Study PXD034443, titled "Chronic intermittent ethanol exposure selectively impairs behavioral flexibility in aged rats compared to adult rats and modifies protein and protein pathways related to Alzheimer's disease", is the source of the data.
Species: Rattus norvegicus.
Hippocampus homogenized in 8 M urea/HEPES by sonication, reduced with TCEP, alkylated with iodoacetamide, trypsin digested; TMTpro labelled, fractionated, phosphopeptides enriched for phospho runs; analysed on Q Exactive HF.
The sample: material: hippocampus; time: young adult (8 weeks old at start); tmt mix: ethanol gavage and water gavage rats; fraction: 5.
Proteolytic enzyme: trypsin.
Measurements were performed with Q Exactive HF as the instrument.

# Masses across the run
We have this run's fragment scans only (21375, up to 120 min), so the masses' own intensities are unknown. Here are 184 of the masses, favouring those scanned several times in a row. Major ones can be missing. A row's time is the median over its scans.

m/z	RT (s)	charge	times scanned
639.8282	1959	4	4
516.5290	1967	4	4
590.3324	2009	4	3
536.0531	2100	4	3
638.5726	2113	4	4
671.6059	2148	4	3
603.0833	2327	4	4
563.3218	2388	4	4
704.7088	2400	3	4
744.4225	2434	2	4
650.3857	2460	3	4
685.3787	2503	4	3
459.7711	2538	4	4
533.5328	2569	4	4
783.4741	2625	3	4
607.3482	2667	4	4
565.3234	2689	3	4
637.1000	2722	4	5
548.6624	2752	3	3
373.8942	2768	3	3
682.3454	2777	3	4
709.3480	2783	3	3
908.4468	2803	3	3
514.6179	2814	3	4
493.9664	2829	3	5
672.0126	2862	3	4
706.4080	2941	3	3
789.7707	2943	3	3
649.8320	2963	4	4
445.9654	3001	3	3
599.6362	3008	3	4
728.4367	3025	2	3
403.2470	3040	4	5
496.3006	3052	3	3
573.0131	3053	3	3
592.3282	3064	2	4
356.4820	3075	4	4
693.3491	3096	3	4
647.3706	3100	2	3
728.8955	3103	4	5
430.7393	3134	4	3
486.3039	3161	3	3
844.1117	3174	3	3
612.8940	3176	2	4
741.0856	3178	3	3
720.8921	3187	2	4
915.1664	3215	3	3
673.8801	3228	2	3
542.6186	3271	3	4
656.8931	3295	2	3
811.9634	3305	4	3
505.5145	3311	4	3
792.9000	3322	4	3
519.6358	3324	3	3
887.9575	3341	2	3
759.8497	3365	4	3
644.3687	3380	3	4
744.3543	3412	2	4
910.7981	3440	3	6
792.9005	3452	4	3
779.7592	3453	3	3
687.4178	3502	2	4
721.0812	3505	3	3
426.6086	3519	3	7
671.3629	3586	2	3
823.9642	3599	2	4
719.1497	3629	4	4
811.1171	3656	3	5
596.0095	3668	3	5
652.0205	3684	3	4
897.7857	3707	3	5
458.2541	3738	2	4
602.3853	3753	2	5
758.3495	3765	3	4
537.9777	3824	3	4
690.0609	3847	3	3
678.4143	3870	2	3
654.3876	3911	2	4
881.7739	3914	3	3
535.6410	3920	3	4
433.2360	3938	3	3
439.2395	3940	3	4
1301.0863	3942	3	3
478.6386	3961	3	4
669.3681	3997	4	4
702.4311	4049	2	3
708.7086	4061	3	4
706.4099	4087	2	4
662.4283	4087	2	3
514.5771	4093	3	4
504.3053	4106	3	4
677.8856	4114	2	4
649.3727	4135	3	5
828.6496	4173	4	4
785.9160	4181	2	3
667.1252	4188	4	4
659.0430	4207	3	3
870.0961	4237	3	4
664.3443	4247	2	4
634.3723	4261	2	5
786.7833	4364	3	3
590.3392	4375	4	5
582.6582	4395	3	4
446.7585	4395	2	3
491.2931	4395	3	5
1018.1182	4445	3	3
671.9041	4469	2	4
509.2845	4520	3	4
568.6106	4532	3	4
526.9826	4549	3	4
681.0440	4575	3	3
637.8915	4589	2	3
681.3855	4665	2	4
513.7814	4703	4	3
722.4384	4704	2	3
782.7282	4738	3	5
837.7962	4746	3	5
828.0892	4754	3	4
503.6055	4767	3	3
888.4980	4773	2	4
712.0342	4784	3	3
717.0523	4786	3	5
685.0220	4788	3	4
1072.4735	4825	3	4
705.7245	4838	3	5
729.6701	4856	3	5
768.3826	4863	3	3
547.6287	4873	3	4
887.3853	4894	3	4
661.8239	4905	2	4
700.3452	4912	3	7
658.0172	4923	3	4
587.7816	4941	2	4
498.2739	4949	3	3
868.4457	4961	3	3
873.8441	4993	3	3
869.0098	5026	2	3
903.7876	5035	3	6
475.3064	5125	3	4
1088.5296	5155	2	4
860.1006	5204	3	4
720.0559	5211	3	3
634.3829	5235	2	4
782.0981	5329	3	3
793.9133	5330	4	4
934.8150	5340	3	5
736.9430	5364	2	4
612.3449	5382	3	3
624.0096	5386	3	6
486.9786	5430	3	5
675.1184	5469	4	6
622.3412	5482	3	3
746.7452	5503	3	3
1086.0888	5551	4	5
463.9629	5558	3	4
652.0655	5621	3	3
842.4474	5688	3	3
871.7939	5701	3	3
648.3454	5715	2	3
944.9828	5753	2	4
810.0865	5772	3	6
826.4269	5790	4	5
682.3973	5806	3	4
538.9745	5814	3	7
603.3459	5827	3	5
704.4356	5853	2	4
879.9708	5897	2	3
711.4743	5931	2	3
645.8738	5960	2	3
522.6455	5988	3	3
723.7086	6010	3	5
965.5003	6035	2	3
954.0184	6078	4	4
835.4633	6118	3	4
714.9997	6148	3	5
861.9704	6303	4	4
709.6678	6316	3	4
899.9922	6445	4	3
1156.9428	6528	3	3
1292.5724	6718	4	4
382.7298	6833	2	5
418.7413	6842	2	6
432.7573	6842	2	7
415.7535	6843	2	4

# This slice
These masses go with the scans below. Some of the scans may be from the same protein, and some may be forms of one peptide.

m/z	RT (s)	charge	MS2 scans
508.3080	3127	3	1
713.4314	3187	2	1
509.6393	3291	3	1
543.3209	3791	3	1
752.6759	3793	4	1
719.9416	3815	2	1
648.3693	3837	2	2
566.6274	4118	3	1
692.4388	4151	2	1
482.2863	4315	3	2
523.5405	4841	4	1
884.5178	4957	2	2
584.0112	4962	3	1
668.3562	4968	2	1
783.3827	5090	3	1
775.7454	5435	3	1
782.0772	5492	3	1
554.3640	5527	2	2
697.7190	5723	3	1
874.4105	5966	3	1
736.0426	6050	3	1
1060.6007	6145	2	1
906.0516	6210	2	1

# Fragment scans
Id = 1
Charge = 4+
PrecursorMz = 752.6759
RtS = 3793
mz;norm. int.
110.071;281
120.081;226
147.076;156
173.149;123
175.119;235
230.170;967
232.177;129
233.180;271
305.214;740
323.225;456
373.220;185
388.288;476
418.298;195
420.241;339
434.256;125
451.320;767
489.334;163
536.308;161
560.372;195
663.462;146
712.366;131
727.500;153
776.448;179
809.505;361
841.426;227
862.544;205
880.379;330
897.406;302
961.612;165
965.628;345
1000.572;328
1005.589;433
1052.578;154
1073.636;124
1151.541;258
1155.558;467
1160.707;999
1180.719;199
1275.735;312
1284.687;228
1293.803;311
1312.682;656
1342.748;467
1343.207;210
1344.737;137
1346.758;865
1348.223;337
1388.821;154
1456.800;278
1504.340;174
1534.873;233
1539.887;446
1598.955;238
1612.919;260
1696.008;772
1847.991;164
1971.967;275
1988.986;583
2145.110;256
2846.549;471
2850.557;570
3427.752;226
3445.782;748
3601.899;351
Ranked matches:
- (+304.21)-DC(+57.02)GNEK(+304.21)PPLLDAQVGK(+304.21)PTR (0.99)
Fragment annotation:
mz,ion
175.119,y1
373.220,y3
862.544,y5
961.612,y6
1160.707,y8
1275.735,y9
1388.821,y10
1598.955,y12
1696.008,y13
420.241,b1
880.379,b5
1312.682,b6
1847.991,b11
1284.687,a6
1504.340,p²⁺
536.308,internal-PPLLD
305.214,whole tag

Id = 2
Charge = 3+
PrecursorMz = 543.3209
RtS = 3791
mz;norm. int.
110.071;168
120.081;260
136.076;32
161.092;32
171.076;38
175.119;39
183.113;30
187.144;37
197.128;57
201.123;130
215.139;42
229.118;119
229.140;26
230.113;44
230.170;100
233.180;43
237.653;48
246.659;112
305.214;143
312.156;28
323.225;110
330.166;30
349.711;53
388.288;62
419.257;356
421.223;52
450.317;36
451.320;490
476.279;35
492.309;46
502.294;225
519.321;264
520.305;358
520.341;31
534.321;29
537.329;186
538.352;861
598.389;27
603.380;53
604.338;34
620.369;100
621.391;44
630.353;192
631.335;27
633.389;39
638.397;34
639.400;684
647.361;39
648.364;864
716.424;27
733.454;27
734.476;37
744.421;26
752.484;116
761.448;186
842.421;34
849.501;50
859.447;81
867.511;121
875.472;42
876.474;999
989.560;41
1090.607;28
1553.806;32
Ranked matches:
- (+304.21)-NTQLDLTSK(+304.21) (0.99)
Fragment annotation:
mz,ion
451.320,y1
538.352,y2
639.400,y3
752.484,y4
867.511,y5
419.257,b1
520.305,b2
648.364,b3
761.448,b4
876.474,b5
989.560,b6
1090.607,b7
520.341,y2-H2O
621.391,y3-H2O
734.476,y4-H2O
849.501,y5-H2O
502.294,b2-H2O
630.353,b3-H2O
631.335,b3-NH3
744.421,b4-NH3
859.447,b5-NH3
492.309,a2
620.369,a3
733.454,a4
187.144,internal-LT-CO
197.128,internal-LT-H2O
201.123,internal-LD-CO
215.139,internal-LT
229.118,internal-LD
230.113,internal-TQ
312.156,internal-DLT-H2O
330.166,internal-DLT
305.214,whole tag

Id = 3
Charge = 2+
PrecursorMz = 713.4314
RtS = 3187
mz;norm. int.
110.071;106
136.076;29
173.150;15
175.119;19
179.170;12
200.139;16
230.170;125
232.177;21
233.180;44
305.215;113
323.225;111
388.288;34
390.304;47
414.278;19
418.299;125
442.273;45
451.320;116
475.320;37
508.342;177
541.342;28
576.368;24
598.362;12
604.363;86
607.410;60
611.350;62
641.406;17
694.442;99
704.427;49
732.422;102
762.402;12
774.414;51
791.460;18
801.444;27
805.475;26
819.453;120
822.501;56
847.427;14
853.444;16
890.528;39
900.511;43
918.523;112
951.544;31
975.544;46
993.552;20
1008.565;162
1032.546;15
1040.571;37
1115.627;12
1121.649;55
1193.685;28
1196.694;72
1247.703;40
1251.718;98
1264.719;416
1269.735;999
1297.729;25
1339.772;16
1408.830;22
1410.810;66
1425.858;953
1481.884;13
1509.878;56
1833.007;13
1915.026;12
Ranked matches:
- (+304.21)-LGEQSVGK(+304.21) (0.99)
Fragment annotation:
mz,ion
451.320,y1
508.342,y2
607.410,y3
694.442,y4
822.501,y5
951.544,y6
1008.565,y7
418.299,b1
475.320,b2
604.363,b3
732.422,b4
819.453,b5
918.523,b6
975.544,b7
805.475,y5-NH3
801.444,b5-H2O
900.511,b6-H2O
390.304,a1
576.368,a3
791.460,a5
890.528,a6
704.427,p-H2O²⁺
1425.858,p
305.215,whole tag

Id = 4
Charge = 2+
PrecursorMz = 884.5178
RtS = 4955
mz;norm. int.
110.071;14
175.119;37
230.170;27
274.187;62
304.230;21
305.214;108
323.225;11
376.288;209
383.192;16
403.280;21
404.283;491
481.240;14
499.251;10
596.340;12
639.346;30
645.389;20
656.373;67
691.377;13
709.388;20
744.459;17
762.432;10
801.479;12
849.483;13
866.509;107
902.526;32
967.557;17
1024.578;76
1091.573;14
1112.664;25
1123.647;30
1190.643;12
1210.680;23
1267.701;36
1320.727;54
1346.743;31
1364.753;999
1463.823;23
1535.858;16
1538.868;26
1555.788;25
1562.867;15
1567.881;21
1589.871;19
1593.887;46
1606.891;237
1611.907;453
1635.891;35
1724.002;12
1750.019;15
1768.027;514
Ranked matches:
- (+304.21)-VPGSVGTPLPGVEVR (0.99)
Fragment annotation:
mz,ion
175.119,y1
274.187,y2
656.373,y6
866.509,y8
967.557,y9
1024.578,y10
1123.647,y11
1210.680,y12
1267.701,y13
1364.753,y14
404.283,b1
645.389,b4
744.459,b5
801.479,b6
902.526,b7
1112.664,b9
639.346,y6-NH3
849.483,y8-NH3
1346.743,y14-H2O
376.288,a1
1768.027,p
383.192,internal-PGVE
499.251,internal-PGSVGT
305.214,whole tag

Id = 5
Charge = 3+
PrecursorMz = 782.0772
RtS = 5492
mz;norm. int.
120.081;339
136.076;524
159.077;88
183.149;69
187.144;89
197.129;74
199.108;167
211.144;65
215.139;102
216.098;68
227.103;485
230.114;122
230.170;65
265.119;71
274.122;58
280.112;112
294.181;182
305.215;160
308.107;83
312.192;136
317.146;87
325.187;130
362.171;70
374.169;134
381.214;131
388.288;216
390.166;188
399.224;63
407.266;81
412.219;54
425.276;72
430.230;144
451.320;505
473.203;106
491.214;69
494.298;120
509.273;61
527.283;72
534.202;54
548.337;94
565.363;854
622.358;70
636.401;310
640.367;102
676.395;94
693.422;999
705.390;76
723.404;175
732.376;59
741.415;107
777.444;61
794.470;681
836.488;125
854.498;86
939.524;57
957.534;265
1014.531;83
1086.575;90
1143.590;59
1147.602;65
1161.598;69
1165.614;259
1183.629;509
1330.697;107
Ranked matches:
- ITQSPLTIC(+57.02)FPEYTGANK(+304.21) (0.99)
Fragment annotation:
mz,ion
451.320,y1
565.363,y2
636.401,y3
693.422,y4
794.470,y5
957.534,y6
1086.575,y7
1183.629,y8
1330.697,y9
215.139,b2
430.230,b4
527.283,b5
640.367,b6
741.415,b7
854.498,b8
1014.531,b9
1161.598,b10
548.337,y2-NH3
676.395,y4-NH3
777.444,y5-NH3
939.524,y6-H2O
1165.614,y8-H2O
197.129,b2-H2O
325.187,b3-H2O
412.219,b4-H2O
509.273,b5-H2O
622.358,b6-H2O
723.404,b7-H2O
836.488,b8-H2O
1143.590,b10-H2O
187.144,a2
159.077,internal-TG
183.149,internal-PL-CO
199.108,internal-PE-CO
211.144,internal-PL
216.098,internal-QS
227.103,internal-PE
230.114,internal-TQ
265.119,internal-YT
274.122,internal-IC(+57.02)
280.112,internal-C(+57.02)F-CO
294.181,internal-PLT-H2O
308.107,internal-C(+57.02)F
312.192,internal-PLT
317.146,internal-TQS
374.169,internal-FPE
390.166,internal-PEY
399.224,internal-SPLT
425.276,internal-PLTI
491.214,internal-PEYT
534.202,internal-C(+57.02)FPE
732.376,internal-PLTIC(+57.02)F
120.081,immonium F
136.076,immonium Y
305.215,whole tag

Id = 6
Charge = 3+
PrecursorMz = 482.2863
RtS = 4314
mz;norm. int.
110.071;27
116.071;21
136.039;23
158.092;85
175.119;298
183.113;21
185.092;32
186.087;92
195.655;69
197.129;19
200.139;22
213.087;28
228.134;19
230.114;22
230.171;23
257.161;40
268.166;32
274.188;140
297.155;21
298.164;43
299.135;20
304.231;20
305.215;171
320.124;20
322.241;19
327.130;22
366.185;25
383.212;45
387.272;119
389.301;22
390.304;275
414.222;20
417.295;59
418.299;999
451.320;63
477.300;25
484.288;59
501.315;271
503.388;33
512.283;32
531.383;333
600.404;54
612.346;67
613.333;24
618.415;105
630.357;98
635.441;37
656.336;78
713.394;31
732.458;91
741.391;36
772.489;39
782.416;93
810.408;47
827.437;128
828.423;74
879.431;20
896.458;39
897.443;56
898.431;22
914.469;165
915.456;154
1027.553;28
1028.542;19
Ranked matches:
- (+304.21)-IISNT(-18.01)ENLVR (0.90)
Fragment annotation:
mz,ion
175.119,y1
274.188,y2
387.272,y3
501.315,y4
630.357,y5
713.394,y6
827.437,y7
414.222,y7²⁺
914.469,y8
1027.553,y9
418.299,b1
531.383,b2
618.415,b3
732.458,b4
158.092,y1-NH3
257.161,y2-NH3
484.288,y4-NH3
612.346,y5-H2O
613.333,y5-NH3
810.408,y7-NH3
896.458,y8-H2O
897.443,y8-NH3
600.404,b3-H2O
390.304,a1
503.388,a2
185.092,internal-T(-18.01)E-CO
200.139,internal-NL-CO
213.087,internal-T(-18.01)E
228.134,internal-NL
327.130,internal-NT(-18.01)E
305.215,whole tag

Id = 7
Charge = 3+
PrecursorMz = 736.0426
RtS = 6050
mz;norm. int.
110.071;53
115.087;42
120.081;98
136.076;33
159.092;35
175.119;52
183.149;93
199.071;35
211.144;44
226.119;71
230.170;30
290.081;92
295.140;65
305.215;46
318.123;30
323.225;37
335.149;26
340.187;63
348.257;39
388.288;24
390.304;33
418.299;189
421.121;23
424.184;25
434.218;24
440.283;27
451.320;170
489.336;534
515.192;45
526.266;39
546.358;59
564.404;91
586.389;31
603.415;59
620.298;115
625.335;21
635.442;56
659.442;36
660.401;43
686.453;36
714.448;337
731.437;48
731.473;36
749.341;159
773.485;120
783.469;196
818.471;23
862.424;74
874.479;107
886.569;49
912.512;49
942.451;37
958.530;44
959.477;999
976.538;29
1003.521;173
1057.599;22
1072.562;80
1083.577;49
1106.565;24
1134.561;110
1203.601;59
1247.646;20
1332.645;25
Ranked matches:
- (+304.21)-IAPQC(+57.02)EMIPIEWVC(+57.02)R (0.99)
Fragment annotation:
mz,ion
175.119,y1
335.149,y2
434.218,y3
620.298,y4
749.341,y5
862.424,y6
959.477,y7
1072.562,y8
1203.601,y9
1332.645,y10
418.299,b1
489.336,b2
586.389,b3
714.448,b4
874.479,b5
1003.521,b6
1134.561,b7
1247.646,b8
318.123,y2-NH3
942.451,y7-NH3
390.304,a1
686.453,a4
1106.565,a7
183.149,internal-IP-CO
211.144,internal-IP
226.119,internal-PQ
290.081,internal-C(+57.02)E
340.187,internal-PIE
421.121,internal-C(+57.02)EM
515.192,internal-PQC(+57.02)E
526.266,internal-PIEW
625.335,internal-PIEWV
159.092,immonium W
305.215,whole tag

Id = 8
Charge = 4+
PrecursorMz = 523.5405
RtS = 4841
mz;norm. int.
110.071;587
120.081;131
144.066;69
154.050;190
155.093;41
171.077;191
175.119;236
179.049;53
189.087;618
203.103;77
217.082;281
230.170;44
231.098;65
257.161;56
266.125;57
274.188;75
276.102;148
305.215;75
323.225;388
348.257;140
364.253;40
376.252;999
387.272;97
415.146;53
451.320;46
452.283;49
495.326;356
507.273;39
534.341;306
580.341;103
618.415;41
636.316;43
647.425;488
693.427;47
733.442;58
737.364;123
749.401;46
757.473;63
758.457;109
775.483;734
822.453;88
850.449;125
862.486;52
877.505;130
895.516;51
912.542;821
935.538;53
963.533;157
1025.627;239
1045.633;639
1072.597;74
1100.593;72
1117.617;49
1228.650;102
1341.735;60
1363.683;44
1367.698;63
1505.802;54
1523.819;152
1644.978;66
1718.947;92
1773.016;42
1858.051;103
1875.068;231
Ranked matches:
- (+304.21)-SETEDSILHQLFIVR (0.98)
Fragment annotation:
mz,ion
175.119,y1
274.188,y2
387.272,y3
534.341,y4
647.425,y5
775.483,y6
912.542,y7
1025.627,y8
850.449,y14²⁺
257.161,y2-NH3
758.457,y6-NH3
895.516,y7-NH3
364.253,a1
110.071,immonium H
120.081,immonium F
305.215,whole tag

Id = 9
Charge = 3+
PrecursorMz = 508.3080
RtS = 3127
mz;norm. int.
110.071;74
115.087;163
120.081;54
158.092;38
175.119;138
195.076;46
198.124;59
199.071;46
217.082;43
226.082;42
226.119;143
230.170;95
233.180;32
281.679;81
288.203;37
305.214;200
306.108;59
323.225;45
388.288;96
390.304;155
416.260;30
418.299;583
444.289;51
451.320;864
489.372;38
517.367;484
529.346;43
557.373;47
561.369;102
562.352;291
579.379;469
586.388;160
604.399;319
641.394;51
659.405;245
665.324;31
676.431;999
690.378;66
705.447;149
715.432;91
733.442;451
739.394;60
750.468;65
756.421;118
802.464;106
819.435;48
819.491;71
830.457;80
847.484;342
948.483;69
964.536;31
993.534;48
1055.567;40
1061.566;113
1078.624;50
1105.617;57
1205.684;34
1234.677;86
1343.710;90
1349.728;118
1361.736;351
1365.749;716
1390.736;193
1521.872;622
Ranked matches:
- (+304.21)-IVSENPQK(+304.21) (0.99)
Fragment annotation:
mz,ion
451.320,y1
579.379,y2
676.431,y3
1105.617,y7
418.299,b1
517.367,b2
604.399,b3
733.442,b4
847.484,b5
561.369,y2-H2O
562.352,y2-NH3
281.679,y2-NH3²⁺
659.405,y3-NH3
586.388,b3-H2O
715.432,b4-H2O
830.457,b5-NH3
1055.567,b7-NH3
390.304,a1
489.372,a2
705.447,a4
819.491,a5
198.124,internal-PQ-CO
199.071,internal-SE-H2O
217.082,internal-SE
226.119,internal-PQ
305.214,whole tag

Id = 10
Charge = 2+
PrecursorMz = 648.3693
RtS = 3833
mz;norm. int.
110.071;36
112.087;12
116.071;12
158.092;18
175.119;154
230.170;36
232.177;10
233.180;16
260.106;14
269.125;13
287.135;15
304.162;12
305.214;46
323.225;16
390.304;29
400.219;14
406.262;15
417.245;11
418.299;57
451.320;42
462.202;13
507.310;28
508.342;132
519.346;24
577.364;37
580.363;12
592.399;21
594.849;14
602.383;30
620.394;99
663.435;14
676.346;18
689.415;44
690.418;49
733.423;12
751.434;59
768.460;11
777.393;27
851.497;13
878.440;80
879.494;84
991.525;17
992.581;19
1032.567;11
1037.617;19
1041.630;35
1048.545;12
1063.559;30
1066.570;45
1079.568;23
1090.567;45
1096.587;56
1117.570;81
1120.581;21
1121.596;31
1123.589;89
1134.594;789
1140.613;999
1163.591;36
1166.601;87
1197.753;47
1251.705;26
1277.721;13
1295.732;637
Ranked matches:
- (+304.21)-ITTMQLER (0.99)
Fragment annotation:
mz,ion
175.119,y1
304.162,y2
417.245,y3
676.346,y5
777.393,y6
878.440,y7
418.299,b1
519.346,b2
620.394,b3
751.434,b4
879.494,b5
992.581,b6
158.092,y1-NH3
287.135,y2-NH3
400.219,y3-NH3
602.383,b3-H2O
733.423,b4-H2O
390.304,a1
592.399,a3
851.497,a5
1295.732,p
112.087,immonium R-NH3
305.214,whole tag

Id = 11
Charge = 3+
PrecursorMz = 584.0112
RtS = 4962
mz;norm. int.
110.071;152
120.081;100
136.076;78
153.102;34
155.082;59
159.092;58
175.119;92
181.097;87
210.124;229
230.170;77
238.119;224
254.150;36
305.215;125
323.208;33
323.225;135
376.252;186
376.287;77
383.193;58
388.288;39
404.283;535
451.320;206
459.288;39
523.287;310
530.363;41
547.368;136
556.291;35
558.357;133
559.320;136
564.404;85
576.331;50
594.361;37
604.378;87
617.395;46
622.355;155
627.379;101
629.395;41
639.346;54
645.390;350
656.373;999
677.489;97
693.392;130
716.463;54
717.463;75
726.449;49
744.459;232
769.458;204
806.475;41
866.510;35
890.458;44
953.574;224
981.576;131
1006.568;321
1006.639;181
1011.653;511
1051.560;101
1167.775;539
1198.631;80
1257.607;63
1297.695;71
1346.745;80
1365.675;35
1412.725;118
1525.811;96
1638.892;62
Against scan 4, this peptide measures about 18.01 Da lighter. Recurring here: scan 4's b1, b4, b5, y1, y6 and y8. Shifted by that mass: that scan's y10 to 1006.568, y14 to 1346.745.
Ranked matches:
- (+304.21)-VPGSVGT(-18.01)PLPGVEVR (0.85)
Fragment annotation:
mz,ion
175.119,y1
559.320,y5
656.373,y6
769.458,y7
866.510,y8
1006.568,y10
1346.745,y14
404.283,b1
558.357,b3
645.390,b4
744.459,b5
981.576,b8
639.346,y6-NH3
627.379,b4-H2O
726.449,b5-H2O
376.287,a1
530.363,a3
617.395,a4
716.463,a5
953.574,a8
238.119,internal-GT(-18.01)P
254.150,internal-PGV
383.193,internal-PGVE
305.215,whole tag

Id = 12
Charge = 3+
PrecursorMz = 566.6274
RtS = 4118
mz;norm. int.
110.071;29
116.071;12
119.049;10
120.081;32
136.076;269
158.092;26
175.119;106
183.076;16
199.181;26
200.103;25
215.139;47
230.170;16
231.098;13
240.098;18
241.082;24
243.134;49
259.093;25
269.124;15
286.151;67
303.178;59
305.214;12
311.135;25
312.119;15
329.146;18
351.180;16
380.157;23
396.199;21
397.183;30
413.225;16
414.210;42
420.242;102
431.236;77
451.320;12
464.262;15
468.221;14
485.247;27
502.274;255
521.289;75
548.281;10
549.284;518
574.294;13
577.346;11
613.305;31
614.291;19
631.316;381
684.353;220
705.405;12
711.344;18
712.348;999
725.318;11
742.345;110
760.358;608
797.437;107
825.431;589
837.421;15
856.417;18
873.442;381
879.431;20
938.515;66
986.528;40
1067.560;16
Ranked matches:
- (+304.21)-DEYLLEEAQQR (0.99)
Fragment annotation:
mz,ion
175.119,y1
303.178,y2
431.236,y3
502.274,y4
631.316,y5
760.358,y6
873.442,y7
986.528,y8
420.242,b1
549.284,b2
712.348,b3
825.431,b4
938.515,b5
1067.560,b6
158.092,y1-NH3
286.151,y2-NH3
413.225,y3-H2O
414.210,y3-NH3
485.247,y4-NH3
613.305,y5-H2O
614.291,y5-NH3
742.345,y6-H2O
856.417,y7-NH3
521.289,a2
684.353,a3
797.437,a4
200.103,internal-AQ
215.139,internal-LE-CO
231.098,internal-EE-CO
241.082,internal-EE-H2O
243.134,internal-LE
259.093,internal-EE
311.135,internal-EAQ-H2O
329.146,internal-EAQ
136.076,immonium Y
305.214,whole tag

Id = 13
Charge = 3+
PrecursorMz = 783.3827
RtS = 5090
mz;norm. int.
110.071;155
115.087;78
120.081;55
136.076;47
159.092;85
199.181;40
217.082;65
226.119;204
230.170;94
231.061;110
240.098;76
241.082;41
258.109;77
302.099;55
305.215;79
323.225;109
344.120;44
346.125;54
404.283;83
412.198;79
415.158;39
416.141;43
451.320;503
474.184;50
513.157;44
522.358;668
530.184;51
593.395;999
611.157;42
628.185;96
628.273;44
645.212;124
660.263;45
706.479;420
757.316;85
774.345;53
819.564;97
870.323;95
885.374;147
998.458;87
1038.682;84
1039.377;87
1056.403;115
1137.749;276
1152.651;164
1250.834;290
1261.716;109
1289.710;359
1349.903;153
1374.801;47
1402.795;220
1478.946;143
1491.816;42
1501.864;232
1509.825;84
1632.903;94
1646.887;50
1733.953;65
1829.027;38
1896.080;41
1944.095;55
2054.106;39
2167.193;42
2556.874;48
Ranked matches:
- DDANNDPQWSEEQLIAAK(+304.21) (0.99)
Fragment annotation:
mz,ion
451.320,y1
522.358,y2
593.395,y3
706.479,y4
819.564,y5
231.061,b2
302.099,b3
416.141,b4
530.184,b5
645.212,b6
870.323,b8
1056.403,b9
513.157,b5-NH3
628.185,b6-NH3
1039.377,b9-NH3
217.082,internal-SE
226.119,internal-PQ
240.098,internal-EQ-H2O
258.109,internal-EQ
344.120,internal-NND
346.125,internal-SEE
412.198,internal-PQW
415.158,internal-DANN
474.184,internal-SEEQ
628.273,internal-PQWSE
757.316,internal-PQWSEE
159.092,immonium W
305.215,whole tag

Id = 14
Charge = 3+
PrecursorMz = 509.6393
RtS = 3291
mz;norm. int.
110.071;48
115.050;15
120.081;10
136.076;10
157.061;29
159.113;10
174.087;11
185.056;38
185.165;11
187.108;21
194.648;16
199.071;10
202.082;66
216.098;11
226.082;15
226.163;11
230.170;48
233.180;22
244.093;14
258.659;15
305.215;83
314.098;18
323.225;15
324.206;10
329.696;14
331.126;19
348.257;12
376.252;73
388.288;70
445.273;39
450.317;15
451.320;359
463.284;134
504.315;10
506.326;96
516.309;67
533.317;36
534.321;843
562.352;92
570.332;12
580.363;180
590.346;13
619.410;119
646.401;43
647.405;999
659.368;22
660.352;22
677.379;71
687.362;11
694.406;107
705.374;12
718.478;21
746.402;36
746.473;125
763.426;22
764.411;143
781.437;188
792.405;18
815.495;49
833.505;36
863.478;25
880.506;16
Ranked matches:
- (+304.21)-ASALVSNEK(+304.21) (0.99)
Fragment annotation:
mz,ion
451.320,y1
226.163,y1²⁺
580.363,y2
694.406,y3
781.437,y4
880.506,y5
376.252,b1
463.284,b2
534.321,b3
647.405,b4
746.473,b5
833.505,b6
562.352,y2-H2O
677.379,y3-NH3
763.426,y4-H2O
764.411,y4-NH3
863.478,y5-NH3
445.273,b2-H2O
516.309,b3-H2O
815.495,b6-H2O
348.257,a1
506.326,a3
619.410,a4
718.478,a5
159.113,internal-VS-CO
174.087,internal-SN-CO
187.108,internal-VS
202.082,internal-SN
216.098,internal-NE-CO
226.082,internal-NE-H2O
244.093,internal-NE
331.126,internal-SNE
305.215,whole tag

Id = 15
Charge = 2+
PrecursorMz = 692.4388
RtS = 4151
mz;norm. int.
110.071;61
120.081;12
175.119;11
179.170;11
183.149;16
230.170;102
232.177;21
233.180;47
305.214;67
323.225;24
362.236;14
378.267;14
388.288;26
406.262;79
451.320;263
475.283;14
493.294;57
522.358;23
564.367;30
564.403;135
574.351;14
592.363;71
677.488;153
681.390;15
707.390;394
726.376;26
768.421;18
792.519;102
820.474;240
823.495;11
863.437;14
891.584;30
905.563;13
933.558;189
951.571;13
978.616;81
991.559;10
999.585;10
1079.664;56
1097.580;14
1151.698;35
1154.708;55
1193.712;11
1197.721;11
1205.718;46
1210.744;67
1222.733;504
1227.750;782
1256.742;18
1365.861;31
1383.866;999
Ranked matches:
- (+304.21)-TSVDIIK(+304.21) (0.99)
Fragment annotation:
mz,ion
451.320,y1
564.403,y2
677.488,y3
792.519,y4
891.584,y5
978.616,y6
406.262,b1
493.294,b2
592.363,b3
707.390,b4
820.474,b5
933.558,b6
475.283,b2-H2O
574.351,b3-H2O
378.267,a1
564.367,a3
905.563,a6
1383.866,p
305.214,whole tag
Probably co-isolated: (+304.21)-GTFASLSELHC(+57.02)DK(+304.21) (3+), giving b4 681.390, y3 726.376, b5 768.421, y4 863.437, b8 1097.580

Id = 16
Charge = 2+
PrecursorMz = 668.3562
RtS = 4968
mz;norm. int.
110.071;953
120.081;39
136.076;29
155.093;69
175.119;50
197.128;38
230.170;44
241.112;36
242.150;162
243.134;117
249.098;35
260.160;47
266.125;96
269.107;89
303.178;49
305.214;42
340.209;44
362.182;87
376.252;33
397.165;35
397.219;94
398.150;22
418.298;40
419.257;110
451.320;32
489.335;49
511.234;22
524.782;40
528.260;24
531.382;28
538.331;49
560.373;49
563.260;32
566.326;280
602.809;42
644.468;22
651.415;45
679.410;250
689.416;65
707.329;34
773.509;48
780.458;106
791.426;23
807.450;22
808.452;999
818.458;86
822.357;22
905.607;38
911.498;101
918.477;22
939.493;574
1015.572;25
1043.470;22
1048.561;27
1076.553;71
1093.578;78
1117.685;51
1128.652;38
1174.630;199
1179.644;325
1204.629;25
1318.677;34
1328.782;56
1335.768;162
Ranked matches:
- (+304.21)-NFLEMHQL (0.99)
Fragment annotation:
mz,ion
260.160,y2
397.219,y3
528.260,y4
419.257,b1
566.326,b2
679.410,b3
808.452,b4
939.493,b5
1076.553,b6
602.809,b7²⁺
242.150,y2-H2O
243.134,y2-NH3
511.234,y4-NH3
791.426,b4-NH3
538.331,a2
651.415,a3
780.458,a4
911.498,a5
1048.561,a6
241.112,internal-MH-CO
266.125,internal-HQ
269.107,internal-MH
397.165,internal-MHQ
398.150,internal-EMH
110.071,immonium H
120.081,immonium F
305.214,whole tag

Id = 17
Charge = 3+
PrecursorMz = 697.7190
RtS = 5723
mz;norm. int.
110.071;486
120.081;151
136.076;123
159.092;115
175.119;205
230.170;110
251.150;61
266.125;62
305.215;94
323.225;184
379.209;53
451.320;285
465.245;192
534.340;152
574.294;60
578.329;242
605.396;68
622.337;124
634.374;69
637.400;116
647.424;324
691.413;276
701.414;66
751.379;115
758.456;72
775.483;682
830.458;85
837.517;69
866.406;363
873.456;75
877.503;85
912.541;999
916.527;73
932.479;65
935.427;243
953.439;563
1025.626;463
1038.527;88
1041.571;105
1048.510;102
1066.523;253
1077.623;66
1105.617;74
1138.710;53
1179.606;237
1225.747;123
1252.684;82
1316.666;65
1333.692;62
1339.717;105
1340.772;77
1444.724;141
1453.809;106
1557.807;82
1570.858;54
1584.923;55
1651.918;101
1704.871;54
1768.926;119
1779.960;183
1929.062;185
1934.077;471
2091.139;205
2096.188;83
The same neutral mass as scan 8, at another charge, but 15 min later. The peaks in common include that scan's y1, y4, y5, y6, y7 and y8.
Ranked matches:
- (+304.21)-SETEDSILHQLFIVR (0.99)
Fragment annotation:
mz,ion
175.119,y1
534.340,y4
647.424,y5
775.483,y6
912.541,y7
1025.626,y8
1138.710,y9
1225.747,y10
1340.772,y11
1570.858,y13
622.337,b3
751.379,b4
866.406,b5
953.439,b6
1066.523,b7
1179.606,b8
1316.666,b9
1444.724,b10
1557.807,b11
1704.871,b12
758.456,y6-NH3
935.427,b6-H2O
1048.510,b7-H2O
1038.527,a7
2091.139,p
251.150,internal-LH
266.125,internal-HQ
379.209,internal-LHQ
110.071,immonium H
120.081,immonium F
305.215,whole tag

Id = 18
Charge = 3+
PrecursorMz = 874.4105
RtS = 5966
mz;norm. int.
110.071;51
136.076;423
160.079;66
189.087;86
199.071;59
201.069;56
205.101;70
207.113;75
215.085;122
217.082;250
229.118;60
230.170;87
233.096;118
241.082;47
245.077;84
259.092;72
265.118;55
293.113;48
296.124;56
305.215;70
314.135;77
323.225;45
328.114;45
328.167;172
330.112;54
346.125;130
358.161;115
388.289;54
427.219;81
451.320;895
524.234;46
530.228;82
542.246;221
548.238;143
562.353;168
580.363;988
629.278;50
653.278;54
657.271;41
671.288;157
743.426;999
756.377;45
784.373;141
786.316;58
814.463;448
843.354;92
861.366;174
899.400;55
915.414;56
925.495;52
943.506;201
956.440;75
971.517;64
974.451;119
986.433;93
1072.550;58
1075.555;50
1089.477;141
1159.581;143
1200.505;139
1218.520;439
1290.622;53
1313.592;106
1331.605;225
Ranked matches:
- MTLSDPSELDELMSEEAYEK(+304.21) (0.99)
Fragment annotation:
mz,ion
451.320,y1
580.363,y2
743.426,y3
814.463,y4
943.506,y5
1072.550,y6
1159.581,y7
1290.622,y8
233.096,b2
548.238,b5
861.366,b8
974.451,b9
1089.477,b10
1218.520,b11
1331.605,b12
562.353,y2-H2O
925.495,y5-H2O
215.085,b2-H2O
328.167,b3-H2O
530.228,b5-H2O
843.354,b8-H2O
956.440,b9-H2O
1200.505,b11-H2O
1313.592,b12-H2O
205.101,a2
189.087,internal-SE-CO
199.071,internal-SE-H2O
217.082,internal-SE
229.118,internal-LD
241.082,internal-EE-H2O
245.077,internal-DE
259.092,internal-EE
265.118,internal-YE-CO
293.113,internal-YE
296.124,internal-PSE-H2O
314.135,internal-PSE
328.114,internal-SEE-H2O
346.125,internal-SEE
358.161,internal-ELD
427.219,internal-PSEL
542.246,internal-PSELD
671.288,internal-PSELDE
136.076,immonium Y
305.215,whole tag

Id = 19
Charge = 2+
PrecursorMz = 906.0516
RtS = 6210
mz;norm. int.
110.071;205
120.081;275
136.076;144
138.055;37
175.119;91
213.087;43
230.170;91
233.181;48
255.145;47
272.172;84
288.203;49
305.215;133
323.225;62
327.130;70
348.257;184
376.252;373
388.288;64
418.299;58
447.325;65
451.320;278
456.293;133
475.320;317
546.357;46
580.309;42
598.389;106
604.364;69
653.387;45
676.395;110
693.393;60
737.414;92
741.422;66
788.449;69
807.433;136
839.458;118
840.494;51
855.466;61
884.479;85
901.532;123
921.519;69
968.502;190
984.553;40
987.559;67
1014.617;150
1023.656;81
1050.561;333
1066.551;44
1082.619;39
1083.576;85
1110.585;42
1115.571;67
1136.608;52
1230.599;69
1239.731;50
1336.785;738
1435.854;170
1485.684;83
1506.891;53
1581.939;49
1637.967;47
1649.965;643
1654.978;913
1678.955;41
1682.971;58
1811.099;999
Ranked matches:
- (+304.21)-AVPSELLLVEAIPR (0.99)
Fragment annotation:
mz,ion
175.119,y1
272.172,y2
456.293,y4
1023.656,y9
1239.731,y11
1336.785,y12
1435.854,y13
376.252,b1
475.320,b2
788.449,b5
901.532,b6
1014.617,b7
255.145,y2-NH3
348.257,a1
447.325,a2
1811.099,p
653.387,internal-PSELLL
305.215,whole tag

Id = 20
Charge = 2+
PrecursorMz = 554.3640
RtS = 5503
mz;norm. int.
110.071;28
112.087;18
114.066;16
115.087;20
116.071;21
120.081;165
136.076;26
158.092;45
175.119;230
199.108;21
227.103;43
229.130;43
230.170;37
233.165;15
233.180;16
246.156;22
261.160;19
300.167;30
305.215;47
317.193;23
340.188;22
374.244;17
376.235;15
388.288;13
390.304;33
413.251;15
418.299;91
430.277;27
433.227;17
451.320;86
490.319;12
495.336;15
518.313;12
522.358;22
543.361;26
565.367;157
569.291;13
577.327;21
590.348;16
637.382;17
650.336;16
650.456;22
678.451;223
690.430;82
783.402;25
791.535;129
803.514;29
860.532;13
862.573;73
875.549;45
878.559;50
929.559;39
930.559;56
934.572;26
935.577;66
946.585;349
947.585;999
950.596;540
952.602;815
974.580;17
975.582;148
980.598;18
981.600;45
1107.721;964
Ranked matches:
- (+304.21)-LFILAAR (0.99)
Fragment annotation:
mz,ion
175.119,y1
246.156,y2
317.193,y3
430.277,y4
543.361,y5
690.430,y6
418.299,b1
565.367,b2
678.451,b3
791.535,b4
862.573,b5
158.092,y1-NH3
229.130,y2-NH3
300.167,y3-NH3
413.251,y4-NH3
390.304,a1
650.456,a3
1107.721,p
374.244,internal-FIL
112.087,immonium R-NH3
120.081,immonium F
305.215,whole tag

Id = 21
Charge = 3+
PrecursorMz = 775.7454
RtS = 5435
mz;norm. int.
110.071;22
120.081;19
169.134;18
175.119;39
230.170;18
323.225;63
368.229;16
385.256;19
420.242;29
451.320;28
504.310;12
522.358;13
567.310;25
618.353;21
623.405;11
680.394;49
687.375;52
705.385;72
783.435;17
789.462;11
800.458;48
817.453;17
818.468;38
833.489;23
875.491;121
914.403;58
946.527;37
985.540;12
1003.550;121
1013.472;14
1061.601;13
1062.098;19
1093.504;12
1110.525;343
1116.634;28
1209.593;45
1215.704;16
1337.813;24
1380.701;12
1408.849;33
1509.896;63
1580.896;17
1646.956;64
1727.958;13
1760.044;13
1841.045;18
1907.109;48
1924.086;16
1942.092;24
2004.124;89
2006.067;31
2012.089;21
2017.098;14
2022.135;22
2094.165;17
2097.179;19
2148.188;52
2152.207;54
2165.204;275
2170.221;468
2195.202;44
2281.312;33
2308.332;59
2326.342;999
Ranked matches:
- (+304.21)-AGAGGSLGAGLVPVSSELC(+57.02)YR (0.99)
Fragment annotation:
mz,ion
175.119,y1
914.403,y7
1013.472,y8
1110.525,y9
1209.593,y10
504.310,b3
618.353,b5
705.385,b6
818.468,b7
875.491,b8
946.527,b9
1003.550,b10
1116.634,b11
1215.704,b12
1093.504,y9-NH3
687.375,b6-H2O
800.458,b7-H2O
985.540,b10-H2O

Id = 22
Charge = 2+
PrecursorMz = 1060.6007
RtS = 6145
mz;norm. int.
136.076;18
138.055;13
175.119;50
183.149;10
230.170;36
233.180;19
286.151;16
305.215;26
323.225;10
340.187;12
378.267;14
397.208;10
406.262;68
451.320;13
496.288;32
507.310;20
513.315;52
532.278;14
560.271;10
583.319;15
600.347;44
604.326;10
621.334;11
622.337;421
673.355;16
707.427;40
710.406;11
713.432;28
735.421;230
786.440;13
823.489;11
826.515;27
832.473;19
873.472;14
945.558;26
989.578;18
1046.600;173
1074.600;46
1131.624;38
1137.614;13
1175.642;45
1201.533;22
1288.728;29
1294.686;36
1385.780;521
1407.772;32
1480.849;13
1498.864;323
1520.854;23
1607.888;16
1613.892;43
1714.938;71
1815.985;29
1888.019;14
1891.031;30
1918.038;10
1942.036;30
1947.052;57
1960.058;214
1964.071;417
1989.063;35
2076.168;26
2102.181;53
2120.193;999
Ranked matches:
- (+304.21)-TTDIPLEGYLLSPIQR (0.99)
Fragment annotation:
mz,ion
175.119,y1
513.315,y4
600.347,y5
713.432,y6
826.515,y7
989.578,y8
1046.600,y9
1175.642,y10
1288.728,y11
1385.780,y12
1498.864,y13
1613.892,y14
1714.938,y15
406.262,b1
507.310,b2
622.337,b3
735.421,b4
832.473,b5
945.558,b6
1074.600,b7
1131.624,b8
1294.686,b9
1407.772,b10
1520.854,b11
1607.888,b12
286.151,y2-NH3
496.288,y4-NH3
583.319,y5-NH3
1480.849,y13-H2O
604.326,b3-H2O
378.267,a1
707.427,a4
2120.193,p
340.187,internal-PLE
397.208,internal-PLEG
560.271,internal-PLEGY
673.355,internal-PLEGYL
136.076,immonium Y
305.215,whole tag

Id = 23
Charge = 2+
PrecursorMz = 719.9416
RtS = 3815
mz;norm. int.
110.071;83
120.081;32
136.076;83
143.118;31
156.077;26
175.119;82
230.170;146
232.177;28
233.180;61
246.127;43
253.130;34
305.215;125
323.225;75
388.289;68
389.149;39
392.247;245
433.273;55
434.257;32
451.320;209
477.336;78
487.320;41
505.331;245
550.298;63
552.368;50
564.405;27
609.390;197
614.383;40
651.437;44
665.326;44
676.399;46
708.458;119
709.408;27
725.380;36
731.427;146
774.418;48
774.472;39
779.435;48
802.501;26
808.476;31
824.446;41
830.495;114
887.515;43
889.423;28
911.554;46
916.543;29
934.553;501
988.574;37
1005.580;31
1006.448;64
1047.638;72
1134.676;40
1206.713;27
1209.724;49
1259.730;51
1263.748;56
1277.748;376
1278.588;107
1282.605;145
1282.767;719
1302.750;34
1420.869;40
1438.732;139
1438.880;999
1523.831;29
Ranked matches:
- (+304.21)-SLPEVGTK(+304.21) (0.99)
Fragment annotation:
mz,ion
451.320,y1
552.368,y2
609.390,y3
708.458,y4
934.553,y6
1047.638,y7
392.247,b1
505.331,b2
731.427,b4
830.495,b5
887.515,b6
916.543,y6-H2O
487.320,b2-H2O
477.336,a2
802.501,a5
1438.880,p
305.215,whole tag

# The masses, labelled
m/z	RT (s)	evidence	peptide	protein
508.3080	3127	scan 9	(+304.21)-IVSENPQK(+304.21)	Acsf3
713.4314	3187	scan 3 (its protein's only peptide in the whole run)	(+304.21)-LGEQSVGK(+304.21)	Rab6a (rests on one peptide)
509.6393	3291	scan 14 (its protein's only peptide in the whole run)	(+304.21)-ASALVSNEK(+304.21)	Letmd1 (rests on one peptide)
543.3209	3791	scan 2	(+304.21)-NTQLDLTSK(+304.21)	Agk
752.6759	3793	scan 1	(+304.21)-DC(+57.02)GNEK(+304.21)PPLLDAQVGK(+304.21)PTR	Shroom2
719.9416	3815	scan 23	(+304.21)-SLPEVGTK(+304.21)	Gcsh
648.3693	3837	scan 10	(+304.21)-ITTMQLER	Eif3a
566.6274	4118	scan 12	(+304.21)-DEYLLEEAQQR	Shroom2
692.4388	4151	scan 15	(+304.21)-TSVDIIK(+304.21)	Acsf3
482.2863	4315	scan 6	(+304.21)-IISNT(-18.01)ENLVR	Psat1
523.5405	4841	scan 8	(+304.21)-SETEDSILHQLFIVR	Appl1
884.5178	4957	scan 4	(+304.21)-VPGSVGTPLPGVEVR	Acsf3
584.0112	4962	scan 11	(+304.21)-VPGSVGT(-18.01)PLPGVEVR	Acsf3
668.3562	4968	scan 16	(+304.21)-NFLEMHQL	Psat1
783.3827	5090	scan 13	DDANNDPQWSEEQLIAAK(+304.21)	Paics
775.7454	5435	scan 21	(+304.21)-AGAGGSLGAGLVPVSSELC(+57.02)YR	Prex1
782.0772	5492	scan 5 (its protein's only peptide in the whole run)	ITQSPLTIC(+57.02)FPEYTGANK(+304.21)	Gnai2 (rests on one peptide)
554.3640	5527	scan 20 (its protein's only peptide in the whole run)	(+304.21)-LFILAAR	Lgi4 (rests on one peptide)
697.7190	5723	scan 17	(+304.21)-SETEDSILHQLFIVR	Appl1
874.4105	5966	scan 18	MTLSDPSELDELMSEEAYEK(+304.21)	Gcsh
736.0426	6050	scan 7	(+304.21)-IAPQC(+57.02)EMIPIEWVC(+57.02)R	Paics
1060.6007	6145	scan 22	(+304.21)-TTDIPLEGYLLSPIQR	Prex1
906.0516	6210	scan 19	(+304.21)-AVPSELLLVEAIPR	Acsf3

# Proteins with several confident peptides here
- Scans 1 and 12: 2 peptides of Protein Shroom2 (Shroom2, Q7TP36). These scans cover residues 495-513 and 1129-1139 of its 1423 residues.
- Scans 4, 9, 11, 15 and 19: 4 peptides of Acyl-CoA synthetase family member 3 (Acsf3, D3ZUX7). These scans cover residues 456-478, 553-559 and 626-639 of its 666 residues.
- Scans 6 and 16: 2 peptides of Phosphoserine aminotransferase (Psat1, A0A0G2KAC0). These scans cover residues 52-61 and 363-370 of its 370 residues.
- Scans 7 and 13: 2 peptides of Bifunctional phosphoribosylaminoimidazole carboxylase/phosphoribosylaminoimidazole succinocarboxamide synthetase (Paics, P51583). These scans cover residues 87-101 and 132-149 of its 425 residues.
- Scans 18 and 23: 2 peptides of Glycine cleavage system H protein, mitochondrial (Gcsh, Q5I0P2). These scans cover residues 83-90 and 144-163 of its 170 residues.
- Scans 21 and 22: 2 peptides of Phosphatidylinositol 3,4,5-trisphosphate-dependent Rac exchanger 1 protein (Prex1, A0A8I6GLR6). These scans cover residues 178-193 and 1541-1561 of its 1646 residues.